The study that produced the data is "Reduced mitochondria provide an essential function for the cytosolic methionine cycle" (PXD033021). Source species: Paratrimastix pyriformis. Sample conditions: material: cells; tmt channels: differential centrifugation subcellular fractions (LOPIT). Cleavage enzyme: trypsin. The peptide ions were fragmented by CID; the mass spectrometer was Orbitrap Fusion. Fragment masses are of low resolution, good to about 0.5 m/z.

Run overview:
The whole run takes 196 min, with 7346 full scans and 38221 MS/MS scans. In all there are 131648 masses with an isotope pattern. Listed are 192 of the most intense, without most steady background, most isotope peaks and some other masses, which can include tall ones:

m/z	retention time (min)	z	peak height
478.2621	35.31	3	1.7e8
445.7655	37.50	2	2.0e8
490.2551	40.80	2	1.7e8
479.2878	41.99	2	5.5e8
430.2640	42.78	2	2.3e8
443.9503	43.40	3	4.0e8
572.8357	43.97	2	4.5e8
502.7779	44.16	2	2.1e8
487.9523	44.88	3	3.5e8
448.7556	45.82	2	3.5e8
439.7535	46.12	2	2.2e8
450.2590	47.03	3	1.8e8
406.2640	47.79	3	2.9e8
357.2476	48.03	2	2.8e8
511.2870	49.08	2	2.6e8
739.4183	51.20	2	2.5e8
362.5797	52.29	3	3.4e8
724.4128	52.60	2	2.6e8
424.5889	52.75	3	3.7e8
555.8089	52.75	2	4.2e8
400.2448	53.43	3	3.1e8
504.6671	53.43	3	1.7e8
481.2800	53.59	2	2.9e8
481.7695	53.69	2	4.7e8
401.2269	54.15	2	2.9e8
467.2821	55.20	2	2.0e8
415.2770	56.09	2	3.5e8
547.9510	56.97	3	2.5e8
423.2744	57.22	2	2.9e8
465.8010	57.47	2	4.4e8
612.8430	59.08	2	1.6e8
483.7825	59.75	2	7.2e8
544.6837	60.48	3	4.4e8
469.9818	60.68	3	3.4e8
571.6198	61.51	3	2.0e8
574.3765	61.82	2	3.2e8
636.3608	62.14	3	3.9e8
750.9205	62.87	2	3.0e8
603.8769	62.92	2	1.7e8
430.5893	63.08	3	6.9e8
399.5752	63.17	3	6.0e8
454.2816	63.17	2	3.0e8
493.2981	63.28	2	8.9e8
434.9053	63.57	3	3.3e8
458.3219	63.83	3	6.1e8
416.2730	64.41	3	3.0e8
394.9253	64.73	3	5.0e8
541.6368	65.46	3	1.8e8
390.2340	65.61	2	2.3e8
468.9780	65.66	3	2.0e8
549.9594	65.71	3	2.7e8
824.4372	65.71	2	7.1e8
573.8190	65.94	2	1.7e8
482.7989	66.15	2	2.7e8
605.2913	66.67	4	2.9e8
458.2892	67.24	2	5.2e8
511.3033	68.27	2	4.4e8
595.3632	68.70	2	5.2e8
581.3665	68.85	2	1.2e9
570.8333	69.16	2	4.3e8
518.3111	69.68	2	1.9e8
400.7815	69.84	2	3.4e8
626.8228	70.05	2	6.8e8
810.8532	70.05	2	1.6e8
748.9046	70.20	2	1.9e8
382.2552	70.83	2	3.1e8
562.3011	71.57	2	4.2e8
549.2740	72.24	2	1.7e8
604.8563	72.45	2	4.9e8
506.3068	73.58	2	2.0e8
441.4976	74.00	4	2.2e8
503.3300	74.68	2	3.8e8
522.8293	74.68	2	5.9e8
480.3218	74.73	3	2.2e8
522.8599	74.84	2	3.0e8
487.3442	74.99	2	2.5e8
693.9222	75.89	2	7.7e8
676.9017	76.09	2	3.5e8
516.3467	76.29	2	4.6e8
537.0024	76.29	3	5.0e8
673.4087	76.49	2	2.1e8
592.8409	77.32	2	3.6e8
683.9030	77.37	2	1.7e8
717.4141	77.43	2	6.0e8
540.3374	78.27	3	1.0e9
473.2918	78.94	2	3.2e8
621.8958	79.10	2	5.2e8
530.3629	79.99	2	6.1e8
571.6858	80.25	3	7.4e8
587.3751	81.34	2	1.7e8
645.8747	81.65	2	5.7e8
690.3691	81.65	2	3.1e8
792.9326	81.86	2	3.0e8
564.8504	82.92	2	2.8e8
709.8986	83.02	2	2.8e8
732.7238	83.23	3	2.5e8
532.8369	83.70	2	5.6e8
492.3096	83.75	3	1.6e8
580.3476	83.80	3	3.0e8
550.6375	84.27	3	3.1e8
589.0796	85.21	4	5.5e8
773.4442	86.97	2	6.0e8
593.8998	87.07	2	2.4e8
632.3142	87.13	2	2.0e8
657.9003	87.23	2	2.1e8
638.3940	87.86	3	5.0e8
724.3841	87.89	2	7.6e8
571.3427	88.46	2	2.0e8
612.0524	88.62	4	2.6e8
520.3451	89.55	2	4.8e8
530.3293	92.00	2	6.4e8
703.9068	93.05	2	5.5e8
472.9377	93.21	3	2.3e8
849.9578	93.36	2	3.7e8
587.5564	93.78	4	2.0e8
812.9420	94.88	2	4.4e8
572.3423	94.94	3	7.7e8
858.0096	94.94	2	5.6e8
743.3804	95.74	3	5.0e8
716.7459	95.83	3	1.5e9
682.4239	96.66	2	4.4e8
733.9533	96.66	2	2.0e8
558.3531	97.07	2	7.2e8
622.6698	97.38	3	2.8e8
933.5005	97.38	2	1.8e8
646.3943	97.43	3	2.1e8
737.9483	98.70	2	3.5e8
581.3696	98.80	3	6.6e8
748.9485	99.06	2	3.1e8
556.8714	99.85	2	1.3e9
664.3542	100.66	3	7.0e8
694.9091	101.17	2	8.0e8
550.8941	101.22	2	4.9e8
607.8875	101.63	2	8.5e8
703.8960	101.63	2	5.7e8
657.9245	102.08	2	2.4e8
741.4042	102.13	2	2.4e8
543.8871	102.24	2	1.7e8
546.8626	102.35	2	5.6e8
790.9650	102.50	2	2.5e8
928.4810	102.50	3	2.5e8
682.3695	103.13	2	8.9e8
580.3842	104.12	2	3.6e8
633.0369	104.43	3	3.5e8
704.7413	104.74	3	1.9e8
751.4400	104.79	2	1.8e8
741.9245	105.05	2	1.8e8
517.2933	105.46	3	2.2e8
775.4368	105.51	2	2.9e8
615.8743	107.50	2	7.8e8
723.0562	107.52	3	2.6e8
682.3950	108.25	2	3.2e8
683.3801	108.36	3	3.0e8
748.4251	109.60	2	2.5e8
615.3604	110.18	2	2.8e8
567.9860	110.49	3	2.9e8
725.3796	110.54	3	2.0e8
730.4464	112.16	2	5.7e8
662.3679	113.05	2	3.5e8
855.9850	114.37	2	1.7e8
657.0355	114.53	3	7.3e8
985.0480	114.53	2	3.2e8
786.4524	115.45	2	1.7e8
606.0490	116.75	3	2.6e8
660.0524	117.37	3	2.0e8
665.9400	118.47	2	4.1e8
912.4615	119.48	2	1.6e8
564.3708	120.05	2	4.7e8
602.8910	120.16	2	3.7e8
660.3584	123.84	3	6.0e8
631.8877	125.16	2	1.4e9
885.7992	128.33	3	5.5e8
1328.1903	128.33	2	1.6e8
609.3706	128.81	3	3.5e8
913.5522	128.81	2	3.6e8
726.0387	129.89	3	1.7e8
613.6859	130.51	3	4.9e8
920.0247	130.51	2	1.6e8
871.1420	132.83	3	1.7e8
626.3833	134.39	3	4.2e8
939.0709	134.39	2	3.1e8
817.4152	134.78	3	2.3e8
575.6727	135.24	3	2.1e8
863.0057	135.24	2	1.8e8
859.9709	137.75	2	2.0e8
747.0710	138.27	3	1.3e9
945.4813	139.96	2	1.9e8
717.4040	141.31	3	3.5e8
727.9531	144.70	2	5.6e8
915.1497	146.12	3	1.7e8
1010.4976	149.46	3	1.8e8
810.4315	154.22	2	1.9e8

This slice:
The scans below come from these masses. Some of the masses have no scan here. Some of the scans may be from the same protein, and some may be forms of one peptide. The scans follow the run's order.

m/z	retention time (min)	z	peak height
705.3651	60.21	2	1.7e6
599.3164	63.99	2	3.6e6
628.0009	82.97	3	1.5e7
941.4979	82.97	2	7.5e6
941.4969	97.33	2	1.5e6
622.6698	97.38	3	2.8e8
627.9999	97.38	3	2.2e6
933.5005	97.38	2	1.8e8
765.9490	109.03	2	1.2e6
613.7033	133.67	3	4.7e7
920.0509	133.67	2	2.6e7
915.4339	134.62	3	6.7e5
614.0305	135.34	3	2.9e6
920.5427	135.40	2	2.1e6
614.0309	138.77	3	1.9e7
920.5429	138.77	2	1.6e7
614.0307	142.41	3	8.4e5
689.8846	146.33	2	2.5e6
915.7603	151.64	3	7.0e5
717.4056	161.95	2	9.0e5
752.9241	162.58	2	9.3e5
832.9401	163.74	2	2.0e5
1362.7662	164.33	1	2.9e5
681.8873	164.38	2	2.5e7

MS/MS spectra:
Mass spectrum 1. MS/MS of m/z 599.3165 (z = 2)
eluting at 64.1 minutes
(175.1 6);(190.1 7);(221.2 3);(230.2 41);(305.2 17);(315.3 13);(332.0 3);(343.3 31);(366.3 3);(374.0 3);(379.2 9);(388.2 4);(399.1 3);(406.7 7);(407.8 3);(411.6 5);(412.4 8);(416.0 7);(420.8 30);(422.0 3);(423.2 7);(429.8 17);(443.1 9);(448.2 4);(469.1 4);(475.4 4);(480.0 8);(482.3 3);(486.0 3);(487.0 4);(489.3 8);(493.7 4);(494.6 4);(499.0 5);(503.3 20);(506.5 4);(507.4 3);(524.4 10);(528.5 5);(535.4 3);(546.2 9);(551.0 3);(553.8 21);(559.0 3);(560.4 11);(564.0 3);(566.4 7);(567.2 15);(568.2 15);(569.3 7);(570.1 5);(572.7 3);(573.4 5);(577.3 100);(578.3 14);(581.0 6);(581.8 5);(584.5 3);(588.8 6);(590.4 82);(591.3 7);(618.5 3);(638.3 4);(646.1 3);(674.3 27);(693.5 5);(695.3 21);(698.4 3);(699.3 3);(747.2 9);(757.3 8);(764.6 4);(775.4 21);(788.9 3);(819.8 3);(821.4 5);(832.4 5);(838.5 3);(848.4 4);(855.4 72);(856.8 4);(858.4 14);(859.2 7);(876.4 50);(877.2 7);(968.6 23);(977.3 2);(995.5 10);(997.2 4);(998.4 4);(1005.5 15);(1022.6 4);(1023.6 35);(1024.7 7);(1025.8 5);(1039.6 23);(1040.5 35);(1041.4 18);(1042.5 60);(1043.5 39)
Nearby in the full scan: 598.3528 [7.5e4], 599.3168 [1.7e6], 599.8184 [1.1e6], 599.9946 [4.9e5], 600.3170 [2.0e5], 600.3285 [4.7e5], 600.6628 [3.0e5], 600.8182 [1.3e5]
Peak identities: 175.1: y1 +R | 423.2: y3 +TF | 524.4: y4 +T | 638.3: y5 +N | 695.3: y6 +G | 855.4: y7 +C(+57.02) | 343.3: b1 +(+229.16)-L | 503.3: b2 +C(+57.02) | 560.4: b3 +G | 674.3: b4 +N | 775.4: b5 +T | 876.4: b6 +T | 1023.6: b7 +F | 305.2: y2-17 | 757.3: b5-18 | 858.4: b6-18 | 1005.5: b7-18 | 315.3: a1 | 995.5: a7 | 590.4: p-18^2 | 859.2: b6-18 M+1 | 877.2: b6 M+1 | 1024.7: b7 M+1
Suggested sequence: (+229.16)-LC(+57.02)GNTTFR (confidence 99%)
Source protein: phosphopyruvate hydratase (PAPYR_1396, A0SNX4)

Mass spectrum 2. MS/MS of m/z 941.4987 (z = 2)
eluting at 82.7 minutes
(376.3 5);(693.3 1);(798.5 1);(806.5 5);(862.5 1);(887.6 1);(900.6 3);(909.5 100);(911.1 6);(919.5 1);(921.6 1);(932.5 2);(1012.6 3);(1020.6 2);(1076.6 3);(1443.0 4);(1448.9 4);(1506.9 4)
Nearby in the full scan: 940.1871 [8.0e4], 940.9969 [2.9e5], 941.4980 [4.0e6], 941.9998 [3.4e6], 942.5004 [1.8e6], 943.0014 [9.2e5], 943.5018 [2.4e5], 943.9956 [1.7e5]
Peak identities: 376.3: y1 +K(+229.16) | 806.5: y5 | 921.6: y6 +D | 1020.6: y7 +V | 1448.9: y11 | 862.5: b6 | 1076.6: b8 +VD | 1506.9: b12 | 932.5: p-18^2
Suggested sequence: (+229.16)-GM(+15.99)PTTEVDLTTDK(+229.16) (confidence 90%)
Source protein: phosphopyruvate hydratase (PAPYR_1396, A0SNX4)

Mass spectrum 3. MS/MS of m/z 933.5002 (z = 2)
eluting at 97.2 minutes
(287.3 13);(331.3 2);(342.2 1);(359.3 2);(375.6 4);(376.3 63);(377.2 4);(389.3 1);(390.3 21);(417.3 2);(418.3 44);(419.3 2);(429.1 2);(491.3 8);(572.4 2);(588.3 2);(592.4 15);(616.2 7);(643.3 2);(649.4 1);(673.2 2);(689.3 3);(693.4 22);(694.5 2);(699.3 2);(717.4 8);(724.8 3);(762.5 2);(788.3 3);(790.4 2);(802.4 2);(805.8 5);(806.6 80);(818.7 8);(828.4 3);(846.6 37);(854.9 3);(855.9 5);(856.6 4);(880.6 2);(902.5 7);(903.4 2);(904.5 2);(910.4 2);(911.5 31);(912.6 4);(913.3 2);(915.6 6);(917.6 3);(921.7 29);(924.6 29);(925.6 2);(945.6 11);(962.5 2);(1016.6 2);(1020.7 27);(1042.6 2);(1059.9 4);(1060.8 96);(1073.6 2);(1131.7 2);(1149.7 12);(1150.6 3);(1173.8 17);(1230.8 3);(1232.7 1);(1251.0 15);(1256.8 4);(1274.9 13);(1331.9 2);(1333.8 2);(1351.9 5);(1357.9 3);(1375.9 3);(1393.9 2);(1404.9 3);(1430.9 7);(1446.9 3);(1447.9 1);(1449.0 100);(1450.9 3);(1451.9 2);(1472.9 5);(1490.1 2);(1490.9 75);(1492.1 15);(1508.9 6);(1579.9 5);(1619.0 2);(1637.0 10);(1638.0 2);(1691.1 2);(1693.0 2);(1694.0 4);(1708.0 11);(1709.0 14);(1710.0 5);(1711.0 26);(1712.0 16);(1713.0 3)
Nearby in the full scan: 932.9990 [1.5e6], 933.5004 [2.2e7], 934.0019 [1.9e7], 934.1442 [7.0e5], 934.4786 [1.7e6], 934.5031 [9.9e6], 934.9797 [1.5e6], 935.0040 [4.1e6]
Compared with scan 2, the neutral mass is about 16.00 Da lighter. Shared peaks include that scan's y1, y5, y6, y7 and y11. Shifted by that mass: that scan's b6 to 846.6, b8 to 1060.8, b12 to 1490.9.
Peak identities: 376.3: y1 +K(+229.16) | 491.3: y2 +D | 592.4: y3 +T | 693.4: y4 +T | 806.6: y5 +L | 921.7: y6 +D | 1020.7: y7 +V | 1149.7: y8 +E | 1251.0: y9 +T | 1351.9: y10 +T | 1449.0: y11 +P | 1579.9: y12 +M | 287.3: b1 +(+229.16)-G | 418.3: b2 +M | 717.4: b5 +PTT | 846.6: b6 +E | 945.6: b7 +V | 1060.8: b8 +D | 1173.8: b9 +L | 1274.9: b10 +T | 1375.9: b11 +T | 1490.9: b12 +D | 1131.7: y8-18 | 1430.9: y11-18 | 828.4: b6-18 | 1256.8: b10-18 | 1357.9: b11-18 | 1472.9: b12-18 | 390.3: a2 | 818.7: a6 | 917.6: a7 | 924.6: p-18^2 | 377.2: y1 M+1 | 419.3: b2 M+1 | 694.5: y4 M+1 | 1150.6: y8 M+1 | 1492.1: b12 M+1
Suggested sequence: (+229.16)-GMPTTEVDLTTDK(+229.16) (confidence 99%)
Source protein: phosphopyruvate hydratase (PAPYR_1396, A0SNX4)

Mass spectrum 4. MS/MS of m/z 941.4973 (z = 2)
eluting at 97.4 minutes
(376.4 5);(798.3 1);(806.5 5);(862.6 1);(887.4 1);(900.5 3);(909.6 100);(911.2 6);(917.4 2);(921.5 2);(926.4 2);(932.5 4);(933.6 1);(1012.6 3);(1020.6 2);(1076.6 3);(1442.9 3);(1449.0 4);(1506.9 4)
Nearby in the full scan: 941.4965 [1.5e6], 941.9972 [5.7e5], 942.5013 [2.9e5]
The same precursor as scan 2, but 15 min later. Shared peaks include scan 2's b6, b8, b12, y1, y5, y7 and y11.
Peak identities: 376.4: y1 +K(+229.16) | 806.5: y5 | 1020.6: y7 +VD | 1449.0: y11 | 862.6: b6 | 1076.6: b8 +VD | 1506.9: b12 | 932.5: p-18^2
Suggested sequence: (+229.16)-GM(+15.99)PTTEVDLTTDK(+229.16) (confidence 99%)
Source protein: phosphopyruvate hydratase (PAPYR_1396, A0SNX4)

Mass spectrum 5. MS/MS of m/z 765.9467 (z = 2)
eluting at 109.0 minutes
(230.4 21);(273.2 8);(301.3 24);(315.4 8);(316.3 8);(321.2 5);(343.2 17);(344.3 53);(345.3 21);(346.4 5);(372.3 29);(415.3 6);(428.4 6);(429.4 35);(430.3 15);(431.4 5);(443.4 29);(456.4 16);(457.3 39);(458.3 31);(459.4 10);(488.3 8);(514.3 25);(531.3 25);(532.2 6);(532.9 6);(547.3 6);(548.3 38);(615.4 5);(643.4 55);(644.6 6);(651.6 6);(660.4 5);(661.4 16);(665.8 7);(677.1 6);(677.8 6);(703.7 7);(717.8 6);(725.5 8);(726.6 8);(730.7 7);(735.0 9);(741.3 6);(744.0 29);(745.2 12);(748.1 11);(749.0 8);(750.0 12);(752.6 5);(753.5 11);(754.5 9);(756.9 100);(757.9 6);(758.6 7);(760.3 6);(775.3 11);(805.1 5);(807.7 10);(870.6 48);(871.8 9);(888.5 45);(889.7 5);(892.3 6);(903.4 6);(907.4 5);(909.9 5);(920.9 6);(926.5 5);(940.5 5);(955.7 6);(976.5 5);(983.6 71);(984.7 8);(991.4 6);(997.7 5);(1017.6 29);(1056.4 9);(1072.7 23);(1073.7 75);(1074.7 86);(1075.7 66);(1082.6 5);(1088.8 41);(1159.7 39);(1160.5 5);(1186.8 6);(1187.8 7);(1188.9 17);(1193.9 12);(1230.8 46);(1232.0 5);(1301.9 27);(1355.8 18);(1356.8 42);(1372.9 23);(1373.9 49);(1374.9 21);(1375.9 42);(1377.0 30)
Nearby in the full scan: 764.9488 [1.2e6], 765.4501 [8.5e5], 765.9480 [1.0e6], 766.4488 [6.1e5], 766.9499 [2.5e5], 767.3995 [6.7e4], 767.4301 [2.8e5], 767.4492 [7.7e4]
Peak identities: 548.3: y4 | 661.4: y5 +I | 888.5: y7 +LN | 1017.6: y8 +E | 1088.8: y9 +A | 1159.7: y10 +A | 1230.8: y11 +A | 301.3: b1 +(+229.16)-A | 372.3: b2 +A | 443.4: b3 +A | 514.3: b4 +A | 643.4: b5 +E | 870.6: b7 +LN | 983.6: b8 +I | 1356.8: b11 +PLY | 321.2: y2-17 | 531.3: y4-17 | 758.6: y6-17 | 273.2: a1 | 344.3: a2 | 415.3: a3 | 615.4: a5 | 955.7: a8 | 756.9: p-18^2 | 532.2: y4-17 M+1 | 644.6: b5 M+1 | 889.7: y7 M+1 | 984.7: b8 M+1 | 1160.5: y10 M+1 | 1232.0: y11 M+1
Suggested sequence: (+229.16)-AAAAELNIPLYR (confidence 99%)
Source protein: phosphopyruvate hydratase (PAPYR_1396, A0SNX4)

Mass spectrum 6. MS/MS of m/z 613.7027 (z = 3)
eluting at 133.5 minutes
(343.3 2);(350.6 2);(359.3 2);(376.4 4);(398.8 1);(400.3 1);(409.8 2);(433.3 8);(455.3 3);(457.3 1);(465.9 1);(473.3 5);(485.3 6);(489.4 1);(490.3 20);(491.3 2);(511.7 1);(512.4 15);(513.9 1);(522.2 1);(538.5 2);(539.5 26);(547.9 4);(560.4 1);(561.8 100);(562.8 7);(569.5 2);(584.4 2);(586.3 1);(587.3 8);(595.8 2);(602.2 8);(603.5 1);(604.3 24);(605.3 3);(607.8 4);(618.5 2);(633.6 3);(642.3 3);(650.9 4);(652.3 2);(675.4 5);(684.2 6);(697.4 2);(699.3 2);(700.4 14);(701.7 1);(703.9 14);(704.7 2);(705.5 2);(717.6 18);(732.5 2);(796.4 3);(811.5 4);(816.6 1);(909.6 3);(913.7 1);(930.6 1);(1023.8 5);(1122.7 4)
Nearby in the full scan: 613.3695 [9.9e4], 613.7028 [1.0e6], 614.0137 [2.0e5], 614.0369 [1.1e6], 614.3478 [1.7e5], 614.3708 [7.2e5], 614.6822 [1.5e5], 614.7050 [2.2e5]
Peak identities: 376.4: y1 +K(+229.16) | 433.3: y2 +G | 490.3: y3 +G | 604.3: y4 +N | 717.6: y5 +L | 650.9: y10^2 | 539.5: b3 +(+229.16)-LPV | 796.4: b5 +PC(+57.02) | 909.6: b6 +L | 1023.8: b7 +N | 512.4: b7^2 | 1122.7: b8 +V | 561.8: b8^2 | 703.9: b11^2 +LNG | 732.5: b12^2 +G | 473.3: y3-17 | 700.4: y11^2 or y5-17 | 491.3: y3 M+1 | 605.3: y4 M+1
Suggested sequence: (+229.16)-LPVPC(+57.02)LNVLNGGK(+229.16) (confidence 99%)
Source protein: phosphopyruvate hydratase (PAPYR_1396, A0SNX4)

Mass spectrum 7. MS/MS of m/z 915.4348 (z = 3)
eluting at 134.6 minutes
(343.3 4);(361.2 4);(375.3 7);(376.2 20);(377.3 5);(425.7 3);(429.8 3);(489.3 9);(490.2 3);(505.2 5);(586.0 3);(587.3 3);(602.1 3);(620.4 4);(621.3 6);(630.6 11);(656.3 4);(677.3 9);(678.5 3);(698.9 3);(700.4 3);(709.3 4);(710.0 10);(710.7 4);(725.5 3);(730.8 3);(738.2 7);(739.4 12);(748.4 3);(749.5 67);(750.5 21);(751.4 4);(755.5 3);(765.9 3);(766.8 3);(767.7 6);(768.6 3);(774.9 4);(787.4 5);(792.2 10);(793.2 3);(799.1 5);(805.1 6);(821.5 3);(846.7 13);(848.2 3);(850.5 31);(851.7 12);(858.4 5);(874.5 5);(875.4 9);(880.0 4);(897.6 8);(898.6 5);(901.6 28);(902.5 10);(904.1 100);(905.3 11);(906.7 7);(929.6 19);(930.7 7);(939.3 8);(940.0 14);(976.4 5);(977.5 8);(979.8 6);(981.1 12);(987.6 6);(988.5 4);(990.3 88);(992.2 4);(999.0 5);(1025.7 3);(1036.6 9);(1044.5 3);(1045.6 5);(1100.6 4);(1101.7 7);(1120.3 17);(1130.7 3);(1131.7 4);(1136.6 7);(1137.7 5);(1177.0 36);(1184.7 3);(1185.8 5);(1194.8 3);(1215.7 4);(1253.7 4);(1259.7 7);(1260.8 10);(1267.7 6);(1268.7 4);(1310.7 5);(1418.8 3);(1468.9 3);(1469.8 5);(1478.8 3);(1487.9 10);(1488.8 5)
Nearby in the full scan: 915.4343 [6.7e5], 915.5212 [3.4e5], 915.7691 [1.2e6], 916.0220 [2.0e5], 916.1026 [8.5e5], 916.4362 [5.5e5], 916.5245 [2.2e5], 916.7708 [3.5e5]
Peak identities: 376.2: y1 +K(+229.16) | 505.2: y2 +E | 677.3: y4 +GD | 792.2: y5 +D | 905.3: y6 +L | 976.4: y7 +A | 1136.6: y8 +C(+57.02) | 787.4: b5 | 858.4: b6 +A | 987.6: b7 +E | 739.4: b11^2 | 1120.3: b18^2 | 377.3: y1 M+1 | 793.2: y5 M+1 | 988.5: b7 M+1 | 1137.7: y8 M+1
Suggested sequence: (+229.16)-SVENQAELDDFMC(+57.02)ALDGDEK(+229.16) (confidence 90%)
Source protein: phosphopyruvate hydratase (PAPYR_1396, A0SNX4)

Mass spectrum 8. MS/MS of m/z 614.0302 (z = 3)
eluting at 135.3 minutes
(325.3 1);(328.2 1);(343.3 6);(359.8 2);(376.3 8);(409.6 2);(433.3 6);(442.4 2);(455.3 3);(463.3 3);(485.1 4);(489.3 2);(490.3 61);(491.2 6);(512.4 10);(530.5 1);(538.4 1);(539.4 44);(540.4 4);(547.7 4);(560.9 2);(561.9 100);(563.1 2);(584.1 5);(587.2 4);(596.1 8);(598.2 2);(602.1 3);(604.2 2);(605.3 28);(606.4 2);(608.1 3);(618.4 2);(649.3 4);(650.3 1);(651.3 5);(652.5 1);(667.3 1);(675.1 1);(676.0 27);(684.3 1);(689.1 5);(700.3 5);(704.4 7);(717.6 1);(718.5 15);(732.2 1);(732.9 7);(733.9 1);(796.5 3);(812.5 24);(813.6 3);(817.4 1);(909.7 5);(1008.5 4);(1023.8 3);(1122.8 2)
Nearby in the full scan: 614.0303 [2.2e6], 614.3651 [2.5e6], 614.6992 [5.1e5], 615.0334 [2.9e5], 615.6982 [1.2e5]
Compared with scan 6, the neutral mass is about 0.98 Da heavier. The peaks in common include that scan's b6, b7^2, b8^2, b11^2, b12^2, y1, y2 and y3.
Peak identities: 376.3: y1 +K(+229.16) | 433.3: y2 +G | 490.3: y3 +G | 605.3: y4 +N(+0.98) | 718.5: y5 +L | 343.3: b1 +(+229.16)-L | 539.4: b3 +PV | 796.5: b5 +PC(+57.02) | 909.7: b6 +L | 455.3: b6^2 | 512.4: b7^2 +N | 561.9: b8^2 +V | 676.0: b10^2 +LN(+0.98) | 704.4: b11^2 +G | 732.9: b12^2 +G | 491.2: y3 M+1 | 540.4: b3 M+1 | 606.4: y4 M+1
Suggested sequence: (+229.16)-LPVPC(+57.02)LNVLN(+0.98)GGK(+229.16) (confidence 99%)
Source protein: phosphopyruvate hydratase (PAPYR_1396, A0SNX4)

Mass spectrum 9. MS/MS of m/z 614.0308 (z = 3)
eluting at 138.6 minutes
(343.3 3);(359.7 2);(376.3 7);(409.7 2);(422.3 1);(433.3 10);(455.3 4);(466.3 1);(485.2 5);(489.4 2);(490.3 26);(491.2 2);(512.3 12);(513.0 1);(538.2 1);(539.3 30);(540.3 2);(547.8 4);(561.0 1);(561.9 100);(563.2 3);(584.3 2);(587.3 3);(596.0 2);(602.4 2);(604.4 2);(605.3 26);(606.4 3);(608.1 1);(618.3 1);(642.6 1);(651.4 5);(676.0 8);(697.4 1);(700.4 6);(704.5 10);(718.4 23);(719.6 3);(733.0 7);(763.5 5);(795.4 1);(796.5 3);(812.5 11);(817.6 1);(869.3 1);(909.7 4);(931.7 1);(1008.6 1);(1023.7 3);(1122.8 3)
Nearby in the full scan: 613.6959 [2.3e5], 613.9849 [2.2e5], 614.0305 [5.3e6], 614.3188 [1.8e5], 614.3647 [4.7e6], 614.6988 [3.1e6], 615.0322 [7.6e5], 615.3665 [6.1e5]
Same precursor as scan 8, but 3 min later. Shared peaks include scan 8's b10^2, b11^2, b12^2, y1, y2, y3, y4 and y5.
Peak identities: 376.3: y1 +K(+229.16) | 433.3: y2 +G | 490.3: y3 +G | 605.3: y4 +N(+0.98) | 718.4: y5 +L | 359.7: y5^2 | 817.6: y6 +V | 651.4: y10^2 | 343.3: b1 +(+229.16)-L | 539.3: b3 +PV | 796.5: b5 +PC(+57.02) | 909.7: b6 +L | 455.3: b6^2 | 1023.7: b7 +N | 512.3: b7^2 | 1122.8: b8 +V | 561.9: b8^2 | 676.0: b10^2 +LN(+0.98) | 704.5: b11^2 +G | 733.0: b12^2 +G | 587.3: y4-18 | 700.4: y5-18 | 491.2: y3 M+1 | 540.3: b3 M+1 | 606.4: y4 M+1 | 719.6: y5 M+1
Suggested sequence: (+229.16)-LPVPC(+57.02)LNVLN(+0.98)GGK(+229.16) (confidence 99%)
Source protein: phosphopyruvate hydratase (PAPYR_1396, A0SNX4)

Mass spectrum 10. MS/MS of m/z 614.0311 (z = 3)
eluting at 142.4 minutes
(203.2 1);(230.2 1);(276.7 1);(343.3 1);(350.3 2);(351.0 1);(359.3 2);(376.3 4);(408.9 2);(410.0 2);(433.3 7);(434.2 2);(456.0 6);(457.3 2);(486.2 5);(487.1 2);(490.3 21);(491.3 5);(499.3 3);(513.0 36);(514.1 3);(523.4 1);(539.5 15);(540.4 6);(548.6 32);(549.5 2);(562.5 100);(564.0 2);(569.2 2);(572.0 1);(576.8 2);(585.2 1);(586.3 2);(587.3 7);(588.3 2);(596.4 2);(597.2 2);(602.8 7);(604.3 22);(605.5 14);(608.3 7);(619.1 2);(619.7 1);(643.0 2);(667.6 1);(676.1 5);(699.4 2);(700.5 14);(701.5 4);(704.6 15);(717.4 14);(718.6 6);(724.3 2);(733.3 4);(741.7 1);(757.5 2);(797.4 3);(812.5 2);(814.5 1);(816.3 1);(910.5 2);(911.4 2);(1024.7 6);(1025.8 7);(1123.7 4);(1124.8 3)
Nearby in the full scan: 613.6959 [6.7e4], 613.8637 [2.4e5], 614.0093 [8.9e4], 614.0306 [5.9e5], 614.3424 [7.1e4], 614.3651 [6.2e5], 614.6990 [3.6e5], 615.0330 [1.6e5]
Peak identities: no ion series assigned
Suggested sequence: no reliable match

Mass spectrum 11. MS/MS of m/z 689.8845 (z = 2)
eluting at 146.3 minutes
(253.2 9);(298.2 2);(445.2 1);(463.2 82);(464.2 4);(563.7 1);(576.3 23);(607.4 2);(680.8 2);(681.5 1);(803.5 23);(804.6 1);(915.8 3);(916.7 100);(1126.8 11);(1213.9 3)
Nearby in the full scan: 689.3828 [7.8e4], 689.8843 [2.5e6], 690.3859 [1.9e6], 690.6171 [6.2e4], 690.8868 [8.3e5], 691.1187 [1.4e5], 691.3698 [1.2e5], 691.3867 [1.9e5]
Peak identities: 253.2: y2 +SM(+15.99) | 463.2: y4 +PI | 576.3: y5 +L | 803.5: b6 | 916.7: b7 +L | 1126.8: b9 +PI | 1213.9: b10 +S | 445.2: y4-18 | 680.8: p-18^2 | 464.2: y4 M+1 | 804.6: b6 M+1
Suggested sequence: (+229.16)-FGANAILPISM(+15.99) (confidence 90%)
Source protein: phosphopyruvate hydratase (PAPYR_1396, A0SNX4)

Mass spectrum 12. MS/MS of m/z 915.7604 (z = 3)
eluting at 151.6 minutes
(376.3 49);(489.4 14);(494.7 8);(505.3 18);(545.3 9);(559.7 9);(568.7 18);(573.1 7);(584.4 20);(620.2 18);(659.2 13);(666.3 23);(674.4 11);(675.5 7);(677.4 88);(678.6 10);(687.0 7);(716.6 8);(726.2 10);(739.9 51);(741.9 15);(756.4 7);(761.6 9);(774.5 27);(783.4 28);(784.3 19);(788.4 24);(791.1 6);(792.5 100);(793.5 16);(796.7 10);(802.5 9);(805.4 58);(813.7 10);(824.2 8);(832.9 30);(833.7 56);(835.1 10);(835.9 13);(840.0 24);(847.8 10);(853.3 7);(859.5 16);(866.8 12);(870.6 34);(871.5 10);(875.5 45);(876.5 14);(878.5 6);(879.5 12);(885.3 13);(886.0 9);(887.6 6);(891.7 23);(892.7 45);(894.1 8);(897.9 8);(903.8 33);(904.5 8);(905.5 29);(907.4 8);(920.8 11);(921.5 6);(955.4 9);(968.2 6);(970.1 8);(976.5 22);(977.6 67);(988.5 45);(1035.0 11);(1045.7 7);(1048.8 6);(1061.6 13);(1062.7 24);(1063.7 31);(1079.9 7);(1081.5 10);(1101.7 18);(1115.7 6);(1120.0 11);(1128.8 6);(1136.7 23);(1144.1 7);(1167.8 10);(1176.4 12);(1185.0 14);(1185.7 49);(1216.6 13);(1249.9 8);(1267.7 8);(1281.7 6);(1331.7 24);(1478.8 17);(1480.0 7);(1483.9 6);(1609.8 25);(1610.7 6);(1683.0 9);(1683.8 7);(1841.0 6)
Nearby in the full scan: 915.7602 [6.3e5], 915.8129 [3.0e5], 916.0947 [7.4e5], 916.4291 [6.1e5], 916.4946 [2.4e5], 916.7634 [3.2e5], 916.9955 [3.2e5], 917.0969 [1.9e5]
Compared with scan 7, the neutral mass is about 0.98 Da heavier. Shared peaks include that scan's b11^2, y1, y2, y4, y5, y6, y7 and y8.
Peak identities: 376.3: y1 +K(+229.16) | 505.3: y2 +E | 677.4: y4 +GD | 792.5: y5 +D | 905.5: y6 +L | 976.5: y7 +A | 1136.7: y8 +C(+57.02) | 1267.7: y9 +M | 879.5: y13^2 | 545.3: b3 +(+229.16)-SVE | 788.4: b5 +NQ(+0.98) | 859.5: b6 +A | 988.5: b7 +E | 1101.7: b8 +L | 1216.6: b9 +D | 1331.7: b10 +D | 666.3: b10^2 | 1478.8: b11 +F | 739.9: b11^2 | 1609.8: b12 +M | 805.4: b12^2 | 885.3: b13^2 +C(+57.02) | 977.6: b15^2 +AL | 1063.7: b17^2 +DG | 1185.7: b19^2 +DE | 774.5: y5-18 | 887.6: y6-18 | 756.4: y11-18^2 | 870.6: y13-18^2 | 1035.0: b16^2 or y16-18^2 | 793.5: y5 M+1 | 1610.7: b12 M+1
Suggested sequence: (+229.16)-SVENQ(+0.98)AELDDFMC(+57.02)ALDGDEK(+229.16) (confidence 70%); alternatively (+229.16)-SVEN(+0.98)QAELDDFMC(+57.02)ALDGDEK(+229.16) (confidence 30%)
Too few site-determining ions to place the modification firmly.
Source protein: phosphopyruvate hydratase (PAPYR_1396, A0SNX4)

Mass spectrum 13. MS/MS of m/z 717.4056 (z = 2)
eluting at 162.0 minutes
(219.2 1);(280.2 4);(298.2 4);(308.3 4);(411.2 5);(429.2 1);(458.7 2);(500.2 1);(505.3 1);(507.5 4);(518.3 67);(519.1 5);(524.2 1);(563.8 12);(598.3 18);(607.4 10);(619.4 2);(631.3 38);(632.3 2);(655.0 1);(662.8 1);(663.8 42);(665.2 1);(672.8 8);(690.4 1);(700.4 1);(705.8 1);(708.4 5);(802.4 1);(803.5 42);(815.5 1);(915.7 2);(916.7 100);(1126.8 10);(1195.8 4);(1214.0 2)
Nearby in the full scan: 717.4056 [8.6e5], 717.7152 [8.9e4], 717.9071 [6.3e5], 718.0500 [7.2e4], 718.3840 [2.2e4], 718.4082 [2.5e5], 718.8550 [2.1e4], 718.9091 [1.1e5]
Against scan 11, this peptide measures about 55.04 Da heavier. The peaks in common include that scan's b6, b7, b9 and b10. Moved by the same mass: that scan's y2 to 308.3 (y3 here), y4 to 518.3 (y5 here), y5 to 631.3 (y6 here).
Peak identities: 308.3: y3 +SMA | 518.3: y5 +PI | 631.3: y6 +L | 803.5: b6 | 916.7: b7 +L | 1126.8: b9 +PI | 1214.0: b10 +S | 1195.8: b10-18 | 708.4: p-18^2 | 519.1: y5 M+1 | 632.3: y6 M+1
Suggested sequence: (+229.16)-FGANAILPISMA (confidence 99%)
Source protein: phosphopyruvate hydratase (PAPYR_1396, A0SNX4)

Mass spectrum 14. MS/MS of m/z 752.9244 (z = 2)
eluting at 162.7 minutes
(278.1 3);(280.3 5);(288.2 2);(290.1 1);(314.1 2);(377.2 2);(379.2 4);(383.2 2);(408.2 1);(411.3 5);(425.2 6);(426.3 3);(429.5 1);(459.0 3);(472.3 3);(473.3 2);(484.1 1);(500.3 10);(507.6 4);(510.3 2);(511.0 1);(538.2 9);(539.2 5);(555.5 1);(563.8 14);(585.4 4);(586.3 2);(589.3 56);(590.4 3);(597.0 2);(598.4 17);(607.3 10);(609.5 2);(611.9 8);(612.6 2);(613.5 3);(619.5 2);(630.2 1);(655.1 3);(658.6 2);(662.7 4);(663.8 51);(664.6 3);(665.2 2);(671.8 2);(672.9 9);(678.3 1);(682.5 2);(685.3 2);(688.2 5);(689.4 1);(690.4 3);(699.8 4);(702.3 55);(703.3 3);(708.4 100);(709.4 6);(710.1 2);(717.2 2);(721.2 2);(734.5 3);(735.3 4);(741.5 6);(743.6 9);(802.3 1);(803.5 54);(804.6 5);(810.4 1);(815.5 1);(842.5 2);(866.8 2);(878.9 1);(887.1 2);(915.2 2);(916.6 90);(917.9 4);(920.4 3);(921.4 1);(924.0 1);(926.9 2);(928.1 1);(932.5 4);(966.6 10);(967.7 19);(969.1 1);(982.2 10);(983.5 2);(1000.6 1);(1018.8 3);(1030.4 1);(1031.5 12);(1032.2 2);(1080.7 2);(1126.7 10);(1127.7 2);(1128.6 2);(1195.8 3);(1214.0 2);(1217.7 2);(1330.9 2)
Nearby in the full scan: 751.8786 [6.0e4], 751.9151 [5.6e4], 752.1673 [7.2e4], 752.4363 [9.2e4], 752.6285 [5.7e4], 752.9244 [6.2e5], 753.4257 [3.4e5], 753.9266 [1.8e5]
Compared with scan 13, this peptide measures about 71.04 Da heavier. The peaks in common include scan 13's b6, b7 and b9. Moved by the same mass: that scan's y3 to 379.2 (y4 here), y5 to 589.3 (y6 here), y6 to 702.3 (y7 here).
Peak identities: 379.2: y4 | 589.3: y6 +PI | 702.3: y7 +L | 1128.6: y12 | 377.2: b1 +(+229.16)-F | 690.4: b5 | 803.5: b6 +I | 916.6: b7 +L | 1126.7: b9 +PI | 1195.8: b10-18 | 743.6: p-18^2 | 590.4: y6 M+1 | 703.3: y7 M+1 | 804.6: b6 M+1 | 1127.7: b9 M+1
Suggested sequence: (+229.16)-FGANAILPISMAA (confidence 99%)
Source protein: phosphopyruvate hydratase (PAPYR_1396, A0SNX4)

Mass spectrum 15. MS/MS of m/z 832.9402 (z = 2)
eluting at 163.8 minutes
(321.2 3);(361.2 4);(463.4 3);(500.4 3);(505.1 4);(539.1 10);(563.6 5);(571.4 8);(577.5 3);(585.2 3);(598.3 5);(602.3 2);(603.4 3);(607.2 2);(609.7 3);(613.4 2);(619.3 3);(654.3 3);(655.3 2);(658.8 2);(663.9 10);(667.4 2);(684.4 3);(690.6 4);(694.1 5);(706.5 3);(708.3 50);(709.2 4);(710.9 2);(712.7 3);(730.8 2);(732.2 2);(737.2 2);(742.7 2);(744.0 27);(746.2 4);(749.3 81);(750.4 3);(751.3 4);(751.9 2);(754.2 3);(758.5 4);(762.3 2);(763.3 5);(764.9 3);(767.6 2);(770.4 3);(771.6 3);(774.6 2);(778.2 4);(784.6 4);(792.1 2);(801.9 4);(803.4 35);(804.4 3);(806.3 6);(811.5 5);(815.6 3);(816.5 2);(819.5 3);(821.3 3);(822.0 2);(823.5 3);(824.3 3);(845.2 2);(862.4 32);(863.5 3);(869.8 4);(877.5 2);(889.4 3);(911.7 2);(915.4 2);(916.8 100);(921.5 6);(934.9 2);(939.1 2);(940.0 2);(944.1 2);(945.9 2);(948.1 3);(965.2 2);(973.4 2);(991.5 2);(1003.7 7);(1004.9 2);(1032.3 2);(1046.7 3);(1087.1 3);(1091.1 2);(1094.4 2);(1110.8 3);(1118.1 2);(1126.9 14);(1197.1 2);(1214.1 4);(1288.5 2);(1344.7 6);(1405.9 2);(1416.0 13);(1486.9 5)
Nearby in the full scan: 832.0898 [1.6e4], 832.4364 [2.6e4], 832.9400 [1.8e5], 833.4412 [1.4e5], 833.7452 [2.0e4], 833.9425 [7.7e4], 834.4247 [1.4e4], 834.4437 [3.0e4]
Compared with scan 14, the neutral mass is about 160.03 Da heavier. Recurring here: that scan's b5, b6, b7 and b9. Shifted by that mass: scan 14's y4 to 539.1 (y5 here), y6 to 749.3 (y7 here), y7 to 862.4 (y8 here).
Peak identities: 321.2: y3 +AAC(+57.02) | 539.1: y5 +SM | 749.3: y7 +PI | 862.4: y8 +L | 1046.7: y10 +AI | 619.3: b4 | 690.6: b5 +A | 803.4: b6 +I | 916.8: b7 +L | 1126.9: b9 +PI | 1416.0: b12 +SMA | 1486.9: b13 +A | 602.3: b4-17 | 750.4: y7 M+1 | 804.4: b6 M+1 | 863.5: y8 M+1
Suggested sequence: (+229.16)-FGANAILPISMAAC(+57.02) (confidence 99%)
Source protein: phosphopyruvate hydratase (PAPYR_1396, A0SNX4)

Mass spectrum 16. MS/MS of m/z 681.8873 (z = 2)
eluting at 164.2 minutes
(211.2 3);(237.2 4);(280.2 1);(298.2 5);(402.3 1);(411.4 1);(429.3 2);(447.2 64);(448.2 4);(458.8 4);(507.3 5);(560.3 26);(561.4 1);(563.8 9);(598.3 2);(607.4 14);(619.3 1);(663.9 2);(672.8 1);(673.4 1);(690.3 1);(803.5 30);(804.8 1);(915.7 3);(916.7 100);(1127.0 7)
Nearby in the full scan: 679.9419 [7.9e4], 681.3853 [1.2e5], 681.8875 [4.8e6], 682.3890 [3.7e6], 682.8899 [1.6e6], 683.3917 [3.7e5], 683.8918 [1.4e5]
Relative to scan 11, this peptide measures about 15.99 Da lighter. The peaks in common include that scan's b6 and b7. Moved by the same mass: that scan's y2 to 237.2, y4 to 447.2, y5 to 560.3.
Peak identities: 237.2: y2 +SM | 447.2: y4 +PI | 560.3: y5 +L | 619.3: b4 | 690.3: b5 +A | 803.5: b6 +I | 916.7: b7 +L | 429.3: y4-18 | 448.2: y4 M+1 | 561.4: y5 M+1
Suggested sequence: (+229.16)-FGANAILPISM (confidence 98%)
Source protein: phosphopyruvate hydratase (PAPYR_1396, A0SNX4)

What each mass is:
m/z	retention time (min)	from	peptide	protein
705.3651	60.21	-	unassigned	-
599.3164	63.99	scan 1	(+229.16)-LC(+57.02)GNTTFR	phosphopyruvate hydratase (A0SNX4)
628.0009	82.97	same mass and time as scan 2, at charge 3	(+229.16)-GM(+15.99)PTTEVDLTTDK(+229.16)	phosphopyruvate hydratase (A0SNX4)
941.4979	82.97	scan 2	(+229.16)-GM(+15.99)PTTEVDLTTDK(+229.16)	phosphopyruvate hydratase (A0SNX4)
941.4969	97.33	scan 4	(+229.16)-GM(+15.99)PTTEVDLTTDK(+229.16)	phosphopyruvate hydratase (A0SNX4)
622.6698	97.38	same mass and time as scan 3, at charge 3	(+229.16)-GMPTTEVDLTTDK(+229.16)	phosphopyruvate hydratase (A0SNX4)
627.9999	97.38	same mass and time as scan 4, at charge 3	(+229.16)-GM(+15.99)PTTEVDLTTDK(+229.16)	phosphopyruvate hydratase (A0SNX4)
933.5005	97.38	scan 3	(+229.16)-GMPTTEVDLTTDK(+229.16)	phosphopyruvate hydratase (A0SNX4)
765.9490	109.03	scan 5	(+229.16)-AAAAELNIPLYR	phosphopyruvate hydratase (A0SNX4)
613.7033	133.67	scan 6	(+229.16)-LPVPC(+57.02)LNVLNGGK(+229.16)	phosphopyruvate hydratase (A0SNX4)
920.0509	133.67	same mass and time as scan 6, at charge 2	(+229.16)-LPVPC(+57.02)LNVLNGGK(+229.16)	phosphopyruvate hydratase (A0SNX4)
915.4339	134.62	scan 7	(+229.16)-SVENQAELDDFMC(+57.02)ALDGDEK(+229.16)	phosphopyruvate hydratase (A0SNX4)
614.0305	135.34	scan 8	(+229.16)-LPVPC(+57.02)LNVLN(+0.98)GGK(+229.16)	phosphopyruvate hydratase (A0SNX4)
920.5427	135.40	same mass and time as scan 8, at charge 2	(+229.16)-LPVPC(+57.02)LNVLN(+0.98)GGK(+229.16)	phosphopyruvate hydratase (A0SNX4)
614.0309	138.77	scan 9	(+229.16)-LPVPC(+57.02)LNVLN(+0.98)GGK(+229.16)	phosphopyruvate hydratase (A0SNX4)
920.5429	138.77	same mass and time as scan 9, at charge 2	(+229.16)-LPVPC(+57.02)LNVLN(+0.98)GGK(+229.16)	phosphopyruvate hydratase (A0SNX4)
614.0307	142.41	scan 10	unassigned	-
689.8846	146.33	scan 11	(+229.16)-FGANAILPISM(+15.99)	phosphopyruvate hydratase (A0SNX4)
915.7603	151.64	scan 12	(+229.16)-SVENQ(+0.98)AELDDFMC(+57.02)ALDGDEK(+229.16) (site uncertain)	phosphopyruvate hydratase (A0SNX4)
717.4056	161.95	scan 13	(+229.16)-FGANAILPISMA	phosphopyruvate hydratase (A0SNX4)
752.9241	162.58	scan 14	(+229.16)-FGANAILPISMAA	phosphopyruvate hydratase (A0SNX4)
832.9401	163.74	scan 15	(+229.16)-FGANAILPISMAAC(+57.02)	phosphopyruvate hydratase (A0SNX4)
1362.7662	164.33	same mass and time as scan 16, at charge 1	(+229.16)-FGANAILPISM	phosphopyruvate hydratase (A0SNX4)
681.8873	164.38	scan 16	(+229.16)-FGANAILPISM	phosphopyruvate hydratase (A0SNX4)

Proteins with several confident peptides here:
- Scans 1, 2, 3, 4, 5, 6, 7, 8, 9, 11, 12, 13, 14, 15 and 16: 9 peptides of phosphopyruvate hydratase (PAPYR_1396, A0SNX4). These scans cover residues 18-30, 82-101, 105-118, 120-131 and 136-156 of its 440 residues.